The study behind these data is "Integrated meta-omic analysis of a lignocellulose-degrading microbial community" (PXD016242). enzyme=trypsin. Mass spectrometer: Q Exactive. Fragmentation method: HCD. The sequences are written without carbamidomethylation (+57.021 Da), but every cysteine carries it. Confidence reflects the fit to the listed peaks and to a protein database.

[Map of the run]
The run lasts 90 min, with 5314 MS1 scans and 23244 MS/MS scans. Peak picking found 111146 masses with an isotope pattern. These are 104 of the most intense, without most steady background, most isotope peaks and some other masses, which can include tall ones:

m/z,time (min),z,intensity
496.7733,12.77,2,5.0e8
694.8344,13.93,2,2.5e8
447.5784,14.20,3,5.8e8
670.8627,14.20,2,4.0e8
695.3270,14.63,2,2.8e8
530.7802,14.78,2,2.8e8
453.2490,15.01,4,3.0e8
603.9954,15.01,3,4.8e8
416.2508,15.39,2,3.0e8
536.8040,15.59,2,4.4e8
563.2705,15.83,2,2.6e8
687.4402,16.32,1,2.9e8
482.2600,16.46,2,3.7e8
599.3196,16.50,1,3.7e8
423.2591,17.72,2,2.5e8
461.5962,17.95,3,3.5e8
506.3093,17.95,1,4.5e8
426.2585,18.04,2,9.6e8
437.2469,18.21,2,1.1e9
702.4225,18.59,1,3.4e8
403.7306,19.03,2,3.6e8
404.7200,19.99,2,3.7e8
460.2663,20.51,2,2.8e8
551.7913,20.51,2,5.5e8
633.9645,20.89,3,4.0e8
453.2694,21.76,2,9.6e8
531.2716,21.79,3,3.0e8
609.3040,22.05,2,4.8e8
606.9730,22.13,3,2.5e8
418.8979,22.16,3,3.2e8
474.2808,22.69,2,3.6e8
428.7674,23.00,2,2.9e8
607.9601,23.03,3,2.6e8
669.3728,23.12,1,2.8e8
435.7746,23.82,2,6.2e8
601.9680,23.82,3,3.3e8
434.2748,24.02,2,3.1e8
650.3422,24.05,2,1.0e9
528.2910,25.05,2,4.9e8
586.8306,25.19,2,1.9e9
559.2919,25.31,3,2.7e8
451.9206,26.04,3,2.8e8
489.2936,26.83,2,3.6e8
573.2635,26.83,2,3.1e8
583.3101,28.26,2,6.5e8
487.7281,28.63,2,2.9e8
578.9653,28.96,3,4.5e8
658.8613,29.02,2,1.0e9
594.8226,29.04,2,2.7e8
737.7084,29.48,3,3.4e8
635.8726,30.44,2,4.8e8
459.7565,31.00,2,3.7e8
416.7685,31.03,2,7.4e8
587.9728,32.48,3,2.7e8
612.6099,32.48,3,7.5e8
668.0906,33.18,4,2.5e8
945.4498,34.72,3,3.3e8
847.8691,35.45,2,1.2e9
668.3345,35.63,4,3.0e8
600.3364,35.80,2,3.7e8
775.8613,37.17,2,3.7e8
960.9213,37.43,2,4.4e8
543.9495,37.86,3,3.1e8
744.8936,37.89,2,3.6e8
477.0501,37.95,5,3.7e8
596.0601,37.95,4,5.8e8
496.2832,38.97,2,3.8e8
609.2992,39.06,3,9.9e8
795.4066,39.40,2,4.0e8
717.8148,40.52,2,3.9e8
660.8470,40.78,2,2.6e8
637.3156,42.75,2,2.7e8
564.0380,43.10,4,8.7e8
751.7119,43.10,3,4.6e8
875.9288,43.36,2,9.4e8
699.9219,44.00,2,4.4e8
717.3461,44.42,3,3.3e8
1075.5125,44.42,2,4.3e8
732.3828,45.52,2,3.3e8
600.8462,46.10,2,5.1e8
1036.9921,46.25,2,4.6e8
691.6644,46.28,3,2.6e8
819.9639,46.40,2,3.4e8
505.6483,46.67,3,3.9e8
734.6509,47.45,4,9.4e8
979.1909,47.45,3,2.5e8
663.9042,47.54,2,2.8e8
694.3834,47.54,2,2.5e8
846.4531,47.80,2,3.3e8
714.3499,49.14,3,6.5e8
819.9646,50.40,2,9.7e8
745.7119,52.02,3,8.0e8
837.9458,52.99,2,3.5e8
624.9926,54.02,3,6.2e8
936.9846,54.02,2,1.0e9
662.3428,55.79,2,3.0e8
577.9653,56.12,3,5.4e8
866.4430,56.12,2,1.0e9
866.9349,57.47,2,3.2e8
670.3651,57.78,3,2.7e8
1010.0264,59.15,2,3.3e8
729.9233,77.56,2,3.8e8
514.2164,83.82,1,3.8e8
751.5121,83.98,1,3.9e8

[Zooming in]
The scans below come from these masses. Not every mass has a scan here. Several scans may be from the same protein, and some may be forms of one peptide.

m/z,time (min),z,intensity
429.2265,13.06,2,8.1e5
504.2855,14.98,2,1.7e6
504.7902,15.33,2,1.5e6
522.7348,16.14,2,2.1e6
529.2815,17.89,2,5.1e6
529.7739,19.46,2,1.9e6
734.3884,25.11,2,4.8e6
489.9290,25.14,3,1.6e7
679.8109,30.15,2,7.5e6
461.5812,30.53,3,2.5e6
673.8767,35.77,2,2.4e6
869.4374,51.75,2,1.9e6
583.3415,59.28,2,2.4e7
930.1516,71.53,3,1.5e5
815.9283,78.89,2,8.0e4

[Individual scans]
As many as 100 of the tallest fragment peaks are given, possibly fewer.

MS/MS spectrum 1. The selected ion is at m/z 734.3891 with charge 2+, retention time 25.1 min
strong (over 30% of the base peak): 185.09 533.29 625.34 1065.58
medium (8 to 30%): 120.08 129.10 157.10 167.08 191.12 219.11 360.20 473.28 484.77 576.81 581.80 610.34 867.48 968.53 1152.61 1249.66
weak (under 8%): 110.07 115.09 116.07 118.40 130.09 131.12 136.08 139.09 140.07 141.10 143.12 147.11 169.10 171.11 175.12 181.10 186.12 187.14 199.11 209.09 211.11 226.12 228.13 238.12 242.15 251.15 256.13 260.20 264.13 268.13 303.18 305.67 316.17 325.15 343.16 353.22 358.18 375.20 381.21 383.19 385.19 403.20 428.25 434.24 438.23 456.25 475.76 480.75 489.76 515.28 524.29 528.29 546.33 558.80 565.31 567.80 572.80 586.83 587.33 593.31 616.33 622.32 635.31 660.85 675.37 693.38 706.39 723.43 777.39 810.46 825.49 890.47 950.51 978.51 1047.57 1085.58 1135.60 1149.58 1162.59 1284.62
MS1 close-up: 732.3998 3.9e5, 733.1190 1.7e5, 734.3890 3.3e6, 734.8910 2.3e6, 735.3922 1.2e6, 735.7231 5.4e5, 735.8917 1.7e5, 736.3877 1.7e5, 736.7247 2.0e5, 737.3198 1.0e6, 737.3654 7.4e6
Assignment: FAPSPTGSLHIGGAR
Certainty: confident
Protein: Glutamate--tRNA ligase (gltX, F4LWU9, Tepidanaerobacter acetatoxydans)
Labelled peaks:
110.07  imm. H
120.08  imm. F
141.10  internal AP-CO
143.12  internal IG-CO
157.10  internal PS-CO
167.08  internal PS-H2O
169.10  internal AP
171.11  internal IG
175.12  y1
181.10  internal PT-H2O
185.09  internal PS
191.12  a2
199.11  internal PT
219.11  b2
228.13  internal IGG
238.12  internal APS-H2O
251.15  internal LH
256.13  internal APS
303.18  y3
316.17  b3
343.16  internal SPTG
360.20  y4
375.20  a4
383.19  internal PSPT
385.19  b4-H2O
403.20  b4
434.24  y9++
456.25  internal PTGSL
473.28  y5
475.76  y10-H2O++
484.77  y10++
524.29  y11-H2O++
533.29  y11++
567.80  y12-H2O++
576.81  y12++
593.31  internal PTGSLH
610.34  y6
616.33  y13-H2O++
625.34  y13++
660.85  y14++
723.43  y7
810.46  y8
867.48  y9
950.51  y10-H2O
968.53  y10
1047.57  y11-H2O
1065.58  y11
1152.61  y12
1249.66  y13

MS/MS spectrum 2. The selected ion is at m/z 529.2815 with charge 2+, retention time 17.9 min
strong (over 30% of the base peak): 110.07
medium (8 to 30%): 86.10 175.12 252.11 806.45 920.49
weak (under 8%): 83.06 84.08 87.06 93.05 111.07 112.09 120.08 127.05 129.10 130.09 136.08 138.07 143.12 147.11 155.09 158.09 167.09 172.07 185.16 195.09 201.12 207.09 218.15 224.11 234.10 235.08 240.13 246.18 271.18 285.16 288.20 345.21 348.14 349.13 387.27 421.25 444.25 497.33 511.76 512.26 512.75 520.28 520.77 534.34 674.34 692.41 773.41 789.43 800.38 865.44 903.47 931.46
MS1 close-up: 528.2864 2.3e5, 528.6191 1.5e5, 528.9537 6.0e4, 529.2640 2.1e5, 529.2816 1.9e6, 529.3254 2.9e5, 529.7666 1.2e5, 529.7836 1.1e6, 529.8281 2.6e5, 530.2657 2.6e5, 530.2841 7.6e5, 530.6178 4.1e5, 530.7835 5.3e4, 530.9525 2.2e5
Assignment: HNNGTFVLR
Certainty: confident
Protein: Glutamate--tRNA ligase (gltX, F4LWU9, Tepidanaerobacter acetatoxydans)
Labelled peaks:
86.10  imm. L/I
87.06  imm. N
110.07  imm. H
112.09  imm. R-NH3
120.08  imm. F
158.09  y1-NH3
172.07  internal NG
175.12  y1
224.11  a2
234.10  b2-H2O
235.08  b2-NH3
252.11  b2
271.18  y2-NH3
288.20  y2
348.14  b3-H2O
349.13  b3-NH3
387.27  y3
520.28  precursor-H2O++
520.77  precursor-NH3++
534.34  y4
692.41  y6
789.43  y7-NH3
806.45  y7
903.47  y8-NH3
920.49  y8

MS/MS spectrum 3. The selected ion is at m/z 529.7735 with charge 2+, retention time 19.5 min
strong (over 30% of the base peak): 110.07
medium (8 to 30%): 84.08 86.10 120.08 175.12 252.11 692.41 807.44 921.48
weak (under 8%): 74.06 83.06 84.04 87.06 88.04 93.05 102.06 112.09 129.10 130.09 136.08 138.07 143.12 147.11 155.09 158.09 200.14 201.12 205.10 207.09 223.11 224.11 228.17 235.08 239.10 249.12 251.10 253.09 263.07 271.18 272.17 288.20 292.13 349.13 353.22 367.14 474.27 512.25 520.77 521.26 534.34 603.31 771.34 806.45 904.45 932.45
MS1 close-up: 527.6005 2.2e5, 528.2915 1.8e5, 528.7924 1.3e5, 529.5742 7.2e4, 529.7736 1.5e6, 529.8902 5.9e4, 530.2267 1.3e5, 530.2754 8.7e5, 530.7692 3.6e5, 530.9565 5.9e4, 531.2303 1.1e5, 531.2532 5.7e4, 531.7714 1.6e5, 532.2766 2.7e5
Against scan 2, the neutral mass is about 0.98 Da heavier. Recurring here: scan 2's b2, y1, y2, y4 and y6. Shifted by that mass: scan 2's y7 to 807.44, y8 to 921.48.
Assignment: HNN[+0.9840]GTFVLR
Certainty: confident
Protein: Glutamate--tRNA ligase (gltX, F4LWU9, Tepidanaerobacter acetatoxydans)
Labelled peaks:
74.06  imm. T
86.10  imm. L/I
87.06  imm. N
110.07  imm. H
112.09  imm. R-NH3
120.08  imm. F
158.09  y1-NH3
175.12  y1
224.11  a2
235.08  b2-NH3
249.12  internal TF
252.11  b2
271.18  y2-NH3
288.20  y2
349.13  b3-H2O
367.14  b3
520.77  precursor-H2O++
521.26  precursor-NH3++
534.34  y4
692.41  y6
771.34  b7
807.44  y7
904.45  y8-NH3
921.48  y8

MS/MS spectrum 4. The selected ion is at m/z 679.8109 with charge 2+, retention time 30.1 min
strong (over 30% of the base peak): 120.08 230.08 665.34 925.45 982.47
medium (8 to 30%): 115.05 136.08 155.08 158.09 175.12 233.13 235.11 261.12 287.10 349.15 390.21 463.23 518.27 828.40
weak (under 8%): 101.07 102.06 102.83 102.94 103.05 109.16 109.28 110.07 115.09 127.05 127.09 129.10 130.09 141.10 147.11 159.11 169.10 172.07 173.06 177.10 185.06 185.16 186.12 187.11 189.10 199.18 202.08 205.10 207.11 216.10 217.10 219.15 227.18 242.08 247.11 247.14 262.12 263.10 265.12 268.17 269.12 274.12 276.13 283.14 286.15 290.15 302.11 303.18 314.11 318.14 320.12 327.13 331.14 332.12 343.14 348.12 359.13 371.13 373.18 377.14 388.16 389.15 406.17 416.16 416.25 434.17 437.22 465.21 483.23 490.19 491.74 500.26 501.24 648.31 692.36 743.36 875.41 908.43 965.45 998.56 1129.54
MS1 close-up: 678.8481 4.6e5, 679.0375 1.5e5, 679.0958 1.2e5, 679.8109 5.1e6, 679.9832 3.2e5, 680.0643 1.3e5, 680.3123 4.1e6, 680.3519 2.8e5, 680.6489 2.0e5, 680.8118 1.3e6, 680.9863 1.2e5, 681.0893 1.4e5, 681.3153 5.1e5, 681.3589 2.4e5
Assignment: GGN[+0.9840]FGPYFQSQR
Certainty: confident
Protein: Glutamate--tRNA ligase (gltX, F4LWU9, Tepidanaerobacter acetatoxydans)
Labelled peaks:
101.07  imm. Q
115.05  b2
120.08  imm. F
127.09  internal GP-CO
136.08  imm. Y
155.08  internal GP
158.09  y1-NH3
173.06  internal GN[+0.9840]
175.12  y1
177.10  internal FG-CO
202.08  a3
205.10  internal FG
216.10  internal QS
230.08  b3
233.13  internal PY-CO
235.11  internal N[+0.9840]F-CO
261.12  internal PY
263.10  internal N[+0.9840]F
276.13  internal FQ
286.15  y2-NH3
303.18  y2
318.14  internal GPY
320.12  internal GN[+0.9840]F
349.15  a4
359.13  b4-H2O
373.18  y3-NH3
377.14  b4
390.21  y3
406.17  a5
416.16  b5-H2O
434.17  b5
463.23  y7++
465.21  internal FGPY
483.23  y8-NH3++
491.74  y8++
500.26  y4-H2O
501.24  y4-NH3
518.27  y4
648.31  y5-NH3
665.34  y5
828.40  y6
908.43  y7-NH3
925.45  y7
965.45  y8-NH3
982.47  y8
1129.54  y9

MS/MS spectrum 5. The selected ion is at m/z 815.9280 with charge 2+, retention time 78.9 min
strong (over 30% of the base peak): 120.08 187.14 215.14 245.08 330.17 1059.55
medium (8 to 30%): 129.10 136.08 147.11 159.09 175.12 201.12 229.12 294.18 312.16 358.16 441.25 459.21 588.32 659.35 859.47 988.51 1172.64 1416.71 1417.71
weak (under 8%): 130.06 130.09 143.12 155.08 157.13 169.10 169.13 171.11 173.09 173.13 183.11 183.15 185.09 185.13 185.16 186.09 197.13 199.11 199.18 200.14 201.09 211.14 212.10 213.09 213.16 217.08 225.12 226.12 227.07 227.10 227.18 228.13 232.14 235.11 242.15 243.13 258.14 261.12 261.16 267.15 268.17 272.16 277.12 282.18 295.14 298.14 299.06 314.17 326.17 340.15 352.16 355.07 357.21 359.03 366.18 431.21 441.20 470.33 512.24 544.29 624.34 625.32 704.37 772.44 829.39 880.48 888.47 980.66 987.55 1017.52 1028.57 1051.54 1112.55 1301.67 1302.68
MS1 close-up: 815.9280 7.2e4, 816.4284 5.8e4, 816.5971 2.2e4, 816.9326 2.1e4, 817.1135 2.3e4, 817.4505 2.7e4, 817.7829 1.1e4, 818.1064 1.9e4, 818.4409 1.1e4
Assignment: TLDELADTIAFFFK
Certainty: confident
Protein: Glutamate--tRNA ligase (gltX, F4LWU9, Tepidanaerobacter acetatoxydans)
Labelled peaks:
120.08  imm. F
129.10  y1-H2O
130.09  y1-NH3
147.11  y1
157.13  internal LA-CO
185.13  internal LA
187.14  a2
197.13  b2-H2O
201.12  internal LD-CO
215.14  b2
217.08  internal DT
225.12  internal EL-H2O
227.07  internal DE-H2O
229.12  internal LD
243.13  internal EL
245.08  internal DE
267.15  internal FF-CO
294.18  y2
295.14  internal FF
312.16  b3-H2O
314.17  internal ELA
330.17  b3
340.15  internal LDE-H2O
358.16  internal LDE
366.18  internal AFF
431.21  a4
441.20  b4-H2O
441.25  y3
459.21  b4
588.32  y4
625.32  b6-H2O
659.35  y5
772.44  y6
988.51  y8
1059.55  y9
1172.64  y10
1301.67  y11
1302.68  y11 13C
1416.71  y12
1417.71  y12 13C

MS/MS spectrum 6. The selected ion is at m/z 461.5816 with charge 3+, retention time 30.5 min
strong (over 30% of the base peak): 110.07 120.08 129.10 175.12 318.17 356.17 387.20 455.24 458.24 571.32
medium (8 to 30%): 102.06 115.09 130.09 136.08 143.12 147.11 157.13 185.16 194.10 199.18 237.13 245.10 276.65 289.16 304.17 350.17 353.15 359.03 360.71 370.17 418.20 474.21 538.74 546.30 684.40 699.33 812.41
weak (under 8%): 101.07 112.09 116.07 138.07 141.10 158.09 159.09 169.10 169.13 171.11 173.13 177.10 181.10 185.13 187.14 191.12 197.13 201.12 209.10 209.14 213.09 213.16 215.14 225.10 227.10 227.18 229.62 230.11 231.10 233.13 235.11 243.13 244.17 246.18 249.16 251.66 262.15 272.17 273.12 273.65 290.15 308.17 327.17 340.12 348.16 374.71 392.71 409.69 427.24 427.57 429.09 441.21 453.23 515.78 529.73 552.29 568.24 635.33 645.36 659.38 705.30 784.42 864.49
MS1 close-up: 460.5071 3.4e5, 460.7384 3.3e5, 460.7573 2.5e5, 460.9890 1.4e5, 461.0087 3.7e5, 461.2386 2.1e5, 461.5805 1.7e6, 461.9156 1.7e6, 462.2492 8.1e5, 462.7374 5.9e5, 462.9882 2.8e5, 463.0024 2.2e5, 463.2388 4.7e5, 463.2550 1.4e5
Assignment: FAHVPM[+15.9949]ILAPDR
Certainty: confident
Protein: Glutamate--tRNA ligase (gltX, F4LWU9, Tepidanaerobacter acetatoxydans)
Labelled peaks:
110.07  imm. H
112.09  imm. R-NH3
120.08  imm. F
141.10  internal AP-CO
157.13  internal LA-CO
158.09  y1-NH3
169.10  internal AP
169.13  internal VP-CO
175.12  y1
185.13  internal LA
191.12  a2
194.10  y3++
197.13  internal VP
199.18  internal IL-CO
209.10  internal AH
209.14  internal HV-CO
213.09  internal PD
227.18  internal IL
229.62  y4++
237.13  internal HV
245.10  internal PM[+15.9949]
273.12  y2-NH3
276.65  b5++
290.15  y2
308.17  internal AHV
350.17  b6++
356.17  b3
370.17  y3-NH3
387.20  y3
427.24  a4
441.21  y4-NH3
455.24  b4
458.24  y4
552.29  b5
571.32  y5
635.33  b6-CH4SO
684.40  y6
699.33  b6
784.42  a7
812.41  b7
864.49  y8-CH4SO

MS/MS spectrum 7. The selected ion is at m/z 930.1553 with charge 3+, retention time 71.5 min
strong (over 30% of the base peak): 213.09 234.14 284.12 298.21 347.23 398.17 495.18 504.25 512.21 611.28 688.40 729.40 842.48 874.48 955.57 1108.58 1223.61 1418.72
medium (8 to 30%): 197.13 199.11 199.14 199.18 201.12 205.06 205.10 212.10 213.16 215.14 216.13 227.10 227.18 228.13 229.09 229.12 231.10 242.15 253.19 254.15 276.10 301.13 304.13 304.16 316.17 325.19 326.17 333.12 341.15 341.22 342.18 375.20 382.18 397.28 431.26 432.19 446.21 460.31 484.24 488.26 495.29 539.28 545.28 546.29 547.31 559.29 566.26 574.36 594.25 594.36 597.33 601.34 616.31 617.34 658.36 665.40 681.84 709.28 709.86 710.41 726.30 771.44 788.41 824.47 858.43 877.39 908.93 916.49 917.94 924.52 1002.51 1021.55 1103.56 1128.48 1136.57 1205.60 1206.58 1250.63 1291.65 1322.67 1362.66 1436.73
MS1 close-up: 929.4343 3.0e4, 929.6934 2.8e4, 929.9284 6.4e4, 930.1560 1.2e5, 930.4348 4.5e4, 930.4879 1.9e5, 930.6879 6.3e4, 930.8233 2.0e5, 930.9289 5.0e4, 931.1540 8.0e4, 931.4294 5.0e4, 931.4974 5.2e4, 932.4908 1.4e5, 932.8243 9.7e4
Assignment: IAIVGM[+15.9949]GALLPDANNVDSFWNNILSK
Certainty: confident
Protein: Acyl transferase (Cthe_0135, A3DBP7, Acetivibrio thermocellus)
Labelled peaks:
199.18  internal LL-CO
201.12  internal LS
205.06  internal GM[+15.9949]
213.09  internal PD
213.16  internal IV
216.13  y2-H2O
227.18  internal LL
228.13  internal NI
229.09  internal NN
234.14  y2
242.15  internal GAL
276.10  internal M[+15.9949]GA
284.12  internal PDA
298.21  b3
301.13  internal WN
304.13  internal VGM[+15.9949]
326.17  internal LPD
333.12  internal GM[+15.9949]GA
341.22  internal NIL
342.18  internal NNI
347.23  y3
397.28  b4
398.17  internal PDAN
460.31  y4
512.21  internal PDANN
574.36  y5
594.36  b7-CH4SO
601.34  b6
611.28  internal PDANNV
658.36  b7
665.40  b8-CH4SO
688.40  y6
709.86  y12-H2O++
729.40  b8
824.47  b9-H2O
842.48  b9
874.48  y7
908.93  y16-NH3++
955.57  b10
1021.55  y8
1108.58  y9
1205.60  y10-H2O
1206.58  y10-NH3
1223.61  y10
1322.67  y11
1418.72  y12-H2O
1436.73  y12

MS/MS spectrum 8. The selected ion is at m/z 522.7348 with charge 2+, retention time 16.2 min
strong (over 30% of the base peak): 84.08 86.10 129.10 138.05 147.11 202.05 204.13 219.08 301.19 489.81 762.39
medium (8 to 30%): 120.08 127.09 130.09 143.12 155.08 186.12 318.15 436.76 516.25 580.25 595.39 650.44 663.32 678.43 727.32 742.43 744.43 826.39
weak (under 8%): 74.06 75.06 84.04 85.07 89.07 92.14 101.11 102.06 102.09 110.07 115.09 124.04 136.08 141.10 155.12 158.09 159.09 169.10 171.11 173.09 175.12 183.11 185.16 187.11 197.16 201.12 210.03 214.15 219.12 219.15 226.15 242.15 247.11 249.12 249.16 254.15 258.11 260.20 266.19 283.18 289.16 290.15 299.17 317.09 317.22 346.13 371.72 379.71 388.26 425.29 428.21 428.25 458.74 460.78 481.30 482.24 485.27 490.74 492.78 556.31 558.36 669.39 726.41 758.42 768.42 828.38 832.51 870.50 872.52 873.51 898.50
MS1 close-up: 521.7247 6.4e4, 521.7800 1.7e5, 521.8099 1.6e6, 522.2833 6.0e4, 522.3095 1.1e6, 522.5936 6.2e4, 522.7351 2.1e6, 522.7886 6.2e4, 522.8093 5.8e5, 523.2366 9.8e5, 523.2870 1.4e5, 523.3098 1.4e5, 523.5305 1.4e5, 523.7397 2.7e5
Assignment: AM[+15.9949]VFGSM[+15.9949]GGR
Certainty: confident
Protein: Coenzyme F420H(2) oxidase (fpaA, O27404, Methanothermobacter thermautotrophicus)
Labelled peaks:
120.08  imm. F
155.08  b2-CH4SO
158.09  y1-NH3
175.12  y1
219.08  b2
254.15  b3-CH4SO
289.16  y3
290.15  a3
318.15  b3
490.74  precursor-CH4SO++
516.25  y6-CH4SO
580.25  y6
663.32  y7-CH4SO
727.32  y7
762.39  y8-CH4SO
826.39  y8

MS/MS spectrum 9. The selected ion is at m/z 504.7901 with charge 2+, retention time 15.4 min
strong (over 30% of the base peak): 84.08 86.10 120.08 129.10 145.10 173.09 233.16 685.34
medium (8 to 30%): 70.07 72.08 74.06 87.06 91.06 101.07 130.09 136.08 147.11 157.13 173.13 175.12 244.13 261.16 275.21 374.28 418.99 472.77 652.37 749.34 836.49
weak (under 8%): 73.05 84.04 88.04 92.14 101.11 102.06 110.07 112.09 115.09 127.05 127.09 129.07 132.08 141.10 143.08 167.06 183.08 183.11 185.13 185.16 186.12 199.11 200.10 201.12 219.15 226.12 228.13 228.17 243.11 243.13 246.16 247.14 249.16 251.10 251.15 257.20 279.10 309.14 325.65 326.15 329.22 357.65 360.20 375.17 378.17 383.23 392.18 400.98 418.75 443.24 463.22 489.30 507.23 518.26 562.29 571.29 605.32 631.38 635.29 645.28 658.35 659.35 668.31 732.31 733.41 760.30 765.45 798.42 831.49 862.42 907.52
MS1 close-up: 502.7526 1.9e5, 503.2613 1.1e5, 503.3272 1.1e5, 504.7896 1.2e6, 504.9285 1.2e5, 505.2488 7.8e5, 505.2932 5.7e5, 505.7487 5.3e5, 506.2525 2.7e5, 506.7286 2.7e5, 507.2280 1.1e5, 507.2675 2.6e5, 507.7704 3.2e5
Assignment: TAAIYDVKK
Certainty: confident
Protein: Glutamate--tRNA ligase (gltX, F4LWU9, Tepidanaerobacter acetatoxydans)
Labelled peaks:
72.08  imm. V
74.06  a1
84.08  imm. K-NH3
86.10  imm. L/I
88.04  imm. D
101.11  imm. K
129.10  y1-H2O
130.09  y1-NH3
136.08  imm. Y
145.10  a2
147.11  y1
173.09  b2
226.12  b3-H2O
244.13  b3
257.20  y2-H2O
275.21  y2
374.28  y3
378.17  internal YDV
383.23  y6++
392.18  internal IYD
418.75  y7++
463.22  internal AIYD
489.30  y4
652.37  y5
765.45  y6
836.49  y7
907.52  y8

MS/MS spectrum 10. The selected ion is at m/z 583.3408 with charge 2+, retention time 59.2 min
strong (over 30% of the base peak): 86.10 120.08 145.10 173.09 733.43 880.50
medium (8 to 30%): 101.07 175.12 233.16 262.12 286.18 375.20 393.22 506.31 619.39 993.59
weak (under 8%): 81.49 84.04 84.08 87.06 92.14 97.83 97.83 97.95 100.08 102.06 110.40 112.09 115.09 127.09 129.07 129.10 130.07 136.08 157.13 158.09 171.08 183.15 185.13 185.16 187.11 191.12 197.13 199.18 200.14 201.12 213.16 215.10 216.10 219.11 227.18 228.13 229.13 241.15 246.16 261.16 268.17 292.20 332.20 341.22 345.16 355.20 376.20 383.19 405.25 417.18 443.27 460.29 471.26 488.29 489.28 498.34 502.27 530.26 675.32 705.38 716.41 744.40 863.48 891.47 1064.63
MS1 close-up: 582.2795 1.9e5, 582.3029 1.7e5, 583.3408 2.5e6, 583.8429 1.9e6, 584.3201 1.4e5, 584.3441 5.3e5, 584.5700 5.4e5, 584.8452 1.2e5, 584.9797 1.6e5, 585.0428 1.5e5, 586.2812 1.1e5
Assignment: TALFNLLFAR
Certainty: confident
Protein: Glutamate--tRNA ligase (gltX, F4LWU9, Tepidanaerobacter acetatoxydans)
Labelled peaks:
86.10  imm. L/I
87.06  imm. N
112.09  imm. R-NH3
120.08  imm. F
145.10  a2
157.13  internal AL-CO
158.09  y1-NH3
173.09  b2
175.12  y1
185.13  internal AL
191.12  internal FA-CO
199.18  internal LL-CO
200.14  internal NL-CO
219.11  internal FA
227.18  internal LL
228.13  internal NL
229.13  y2-NH3
233.16  internal LF-CO
246.16  y2
261.16  internal LF
262.12  internal FN
268.17  b3-H2O
286.18  b3
332.20  internal ALF
341.22  internal NLL
375.20  internal LFN
376.20  y3-NH3
393.22  y3
488.29  internal LFNL
489.28  y4-NH3
506.31  y4
530.26  b5-NH3
619.39  y5
716.41  y6-NH3
733.43  y6
863.48  y7-NH3
880.50  y7
993.59  y8
1064.63  y9

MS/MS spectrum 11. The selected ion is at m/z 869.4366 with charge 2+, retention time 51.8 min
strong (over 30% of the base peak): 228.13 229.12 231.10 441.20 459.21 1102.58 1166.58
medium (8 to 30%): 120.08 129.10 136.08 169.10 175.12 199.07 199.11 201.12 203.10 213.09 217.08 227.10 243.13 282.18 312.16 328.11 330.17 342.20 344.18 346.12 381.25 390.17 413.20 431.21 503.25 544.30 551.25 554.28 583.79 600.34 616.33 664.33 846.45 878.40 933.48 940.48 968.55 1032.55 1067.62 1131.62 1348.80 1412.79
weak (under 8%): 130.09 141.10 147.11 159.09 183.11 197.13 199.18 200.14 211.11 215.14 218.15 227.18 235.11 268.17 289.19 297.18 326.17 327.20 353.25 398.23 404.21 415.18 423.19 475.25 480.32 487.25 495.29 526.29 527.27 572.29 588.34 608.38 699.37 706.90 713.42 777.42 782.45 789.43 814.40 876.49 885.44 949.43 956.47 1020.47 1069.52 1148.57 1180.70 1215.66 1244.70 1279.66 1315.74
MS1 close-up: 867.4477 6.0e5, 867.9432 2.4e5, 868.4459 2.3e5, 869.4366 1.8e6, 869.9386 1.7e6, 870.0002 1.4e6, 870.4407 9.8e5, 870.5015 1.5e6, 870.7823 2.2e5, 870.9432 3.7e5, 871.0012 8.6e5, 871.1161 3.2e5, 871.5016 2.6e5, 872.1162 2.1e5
Assignment: LDTEIPEYILM[+15.9949]DAAK
Certainty: confident
Protein: Coenzyme F420H(2) oxidase (fpaA, O27404, Methanothermobacter thermautotrophicus)
Labelled peaks:
129.10  y1-H2O
130.09  y1-NH3
136.08  imm. Y
147.11  y1
200.14  y2-H2O
201.12  a2
211.11  b2-H2O
218.15  y2
229.12  b2
289.19  y3
312.16  b3-H2O
326.17  internal TEI-H2O
328.11  internal DTE-H2O
330.17  b3
344.18  internal TEI
346.12  internal DTE
390.17  internal PEY
404.21  y4
431.21  a4
441.20  b4-H2O
459.21  b4
487.25  y5-CH4SO
503.25  internal IPEY
544.30  a5
551.25  y5
554.28  b5-H2O
572.29  b5
583.79  y10++
600.34  y6-CH4SO
616.33  internal PEYIL
664.33  y6
713.42  y7-CH4SO
777.42  y7
876.49  y8-CH4SO
940.48  y8
1069.52  y9
1102.58  y10-CH4SO
1148.57  y10-H2O
1166.58  y10
1215.66  y11-CH4SO
1279.66  y11
Further peaks fit a co-eluting peptide: INVPAIVVSGGPM[+15.9949]LSLR (2+, m/z 870.00): y1 175.12, b2 228.13, b3 327.20, b5 495.29, b6 608.38, y7 789.43, y8 846.45, y9 933.48, y10 1032.55, y11 1131.62, y12 1244.70, y13 1315.74, y14 1412.79

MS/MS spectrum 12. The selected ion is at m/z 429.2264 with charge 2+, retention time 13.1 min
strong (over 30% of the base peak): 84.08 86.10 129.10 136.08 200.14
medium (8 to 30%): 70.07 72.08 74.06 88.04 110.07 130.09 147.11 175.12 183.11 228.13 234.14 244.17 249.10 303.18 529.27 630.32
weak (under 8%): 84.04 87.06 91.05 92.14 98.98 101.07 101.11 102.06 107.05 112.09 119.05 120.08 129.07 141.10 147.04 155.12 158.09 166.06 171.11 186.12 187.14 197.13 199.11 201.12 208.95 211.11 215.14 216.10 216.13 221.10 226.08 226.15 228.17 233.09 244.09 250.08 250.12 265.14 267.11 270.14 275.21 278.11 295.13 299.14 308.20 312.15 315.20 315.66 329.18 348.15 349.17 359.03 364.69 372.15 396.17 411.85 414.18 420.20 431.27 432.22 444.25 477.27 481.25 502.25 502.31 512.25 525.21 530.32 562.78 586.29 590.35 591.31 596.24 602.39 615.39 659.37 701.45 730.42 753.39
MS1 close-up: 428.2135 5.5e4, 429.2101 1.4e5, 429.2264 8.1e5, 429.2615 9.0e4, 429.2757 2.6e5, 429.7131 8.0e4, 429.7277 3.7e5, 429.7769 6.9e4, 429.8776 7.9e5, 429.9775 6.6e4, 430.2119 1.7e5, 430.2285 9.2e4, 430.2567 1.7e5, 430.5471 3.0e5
Assignment: NLTPEQR
Certainty: confident
Protein: Glutamate--tRNA ligase (gltX, F4LWU9, Tepidanaerobacter acetatoxydans)
Labelled peaks:
70.07  imm. P
74.06  imm. T
84.04  imm. E-H2O
86.10  imm. L/I
87.06  a1
101.07  imm. Q
102.06  imm. E
112.09  imm. R-NH3
158.09  y1-NH3
175.12  y1
200.14  a2
211.11  b2-NH3
228.13  b2
265.14  y4++
303.18  y2
312.15  b3-NH3
315.66  y5++
329.18  b3
432.22  y3
512.25  y4-NH3
529.27  y4
630.32  y5

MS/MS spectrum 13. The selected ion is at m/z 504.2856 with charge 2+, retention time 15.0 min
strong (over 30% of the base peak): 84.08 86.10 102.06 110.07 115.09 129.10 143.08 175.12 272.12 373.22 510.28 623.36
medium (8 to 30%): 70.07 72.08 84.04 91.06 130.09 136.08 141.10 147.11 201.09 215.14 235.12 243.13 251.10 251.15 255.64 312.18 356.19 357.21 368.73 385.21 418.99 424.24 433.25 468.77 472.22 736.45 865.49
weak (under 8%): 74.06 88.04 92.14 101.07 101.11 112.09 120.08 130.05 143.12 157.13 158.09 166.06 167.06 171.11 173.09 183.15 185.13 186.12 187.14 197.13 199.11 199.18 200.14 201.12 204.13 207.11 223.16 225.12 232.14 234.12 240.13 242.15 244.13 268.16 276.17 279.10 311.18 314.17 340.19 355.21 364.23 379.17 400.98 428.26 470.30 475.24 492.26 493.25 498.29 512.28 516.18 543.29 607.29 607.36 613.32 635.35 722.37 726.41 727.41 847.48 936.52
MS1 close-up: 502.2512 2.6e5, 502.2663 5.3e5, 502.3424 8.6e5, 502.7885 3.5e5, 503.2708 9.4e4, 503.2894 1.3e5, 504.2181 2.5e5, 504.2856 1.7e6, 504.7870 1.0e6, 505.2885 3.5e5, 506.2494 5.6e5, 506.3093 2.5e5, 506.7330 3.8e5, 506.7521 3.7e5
Assignment: AAEIIHPTR
Certainty: confident
Protein: Glutamate--tRNA ligase (gltX, F4LWU9, Tepidanaerobacter acetatoxydans)
Labelled peaks:
70.07  imm. P
74.06  imm. T
84.04  imm. E-H2O
86.10  imm. L/I
102.06  imm. E
110.07  imm. H
112.09  imm. R-NH3
115.09  a2
143.08  b2
158.09  y1-NH3
171.11  internal PT-CO
173.09  internal AE-CO
175.12  y1
199.11  internal PT
201.09  internal AE
215.14  internal EI-CO
223.16  internal IH-CO
225.12  internal EI-H2O
235.12  internal HP
243.13  internal EI
244.13  a3
251.15  internal IH
255.64  y4++
272.12  b3
276.17  y2
312.18  y5++
314.17  internal AEI
355.21  y3-H2O
356.19  y3-NH3
357.21  a4
364.23  internal IIH
368.73  y6++
373.22  y3
385.21  b4
424.24  y7-H2O++
433.25  y7++
468.77  y8++
470.30  a5
492.26  y4-H2O
493.25  y4-NH3
498.29  b5
510.28  y4
607.36  a6
623.36  y5
635.35  b6
736.45  y6
847.48  y7-H2O
865.49  y7
936.52  y8

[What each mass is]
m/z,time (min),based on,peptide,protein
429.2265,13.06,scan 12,NLTPEQR,gltX
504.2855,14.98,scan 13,AAEIIHPTR,gltX
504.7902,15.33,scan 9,TAAIYDVKK,gltX
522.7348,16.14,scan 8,AM[+15.9949]VFGSM[+15.9949]GGR,fpaA
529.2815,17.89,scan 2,HNNGTFVLR,gltX
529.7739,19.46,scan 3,HNN[+0.9840]GTFVLR,gltX
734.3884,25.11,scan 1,FAPSPTGSLHIGGAR,gltX
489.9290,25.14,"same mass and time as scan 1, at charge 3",FAPSPTGSLHIGGAR,gltX
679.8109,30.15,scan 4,GGN[+0.9840]FGPYFQSQR,gltX
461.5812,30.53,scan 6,FAHVPM[+15.9949]ILAPDR,gltX
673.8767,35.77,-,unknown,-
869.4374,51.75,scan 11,LDTEIPEYILM[+15.9949]DAAK,fpaA
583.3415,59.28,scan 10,TALFNLLFAR,gltX
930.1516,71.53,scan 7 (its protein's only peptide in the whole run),IAIVGM[+15.9949]GALLPDANNVDSFWNNILSK,Acyl transferase (A3DBP7) (rests on one peptide)
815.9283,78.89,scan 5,TLDELADTIAFFFK,gltX

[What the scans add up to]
- Scans 1, 2, 3, 4, 5, 6, 9, 10, 12 and 13: 9 peptides of Glutamate--tRNA ligase (gltX, F4LWU9, Tepidanaerobacter acetatoxydans). These scans cover residues 9-42, 77-88, 137-143, 239-250, 310-318, 374-387 and 443-451 of its 491 residues.
- Scans 8 and 11: 2 peptides of Coenzyme F420H(2) oxidase (fpaA, O27404, Methanothermobacter thermautotrophicus). These scans cover residues 182-196 and 346-355 of its 404 residues.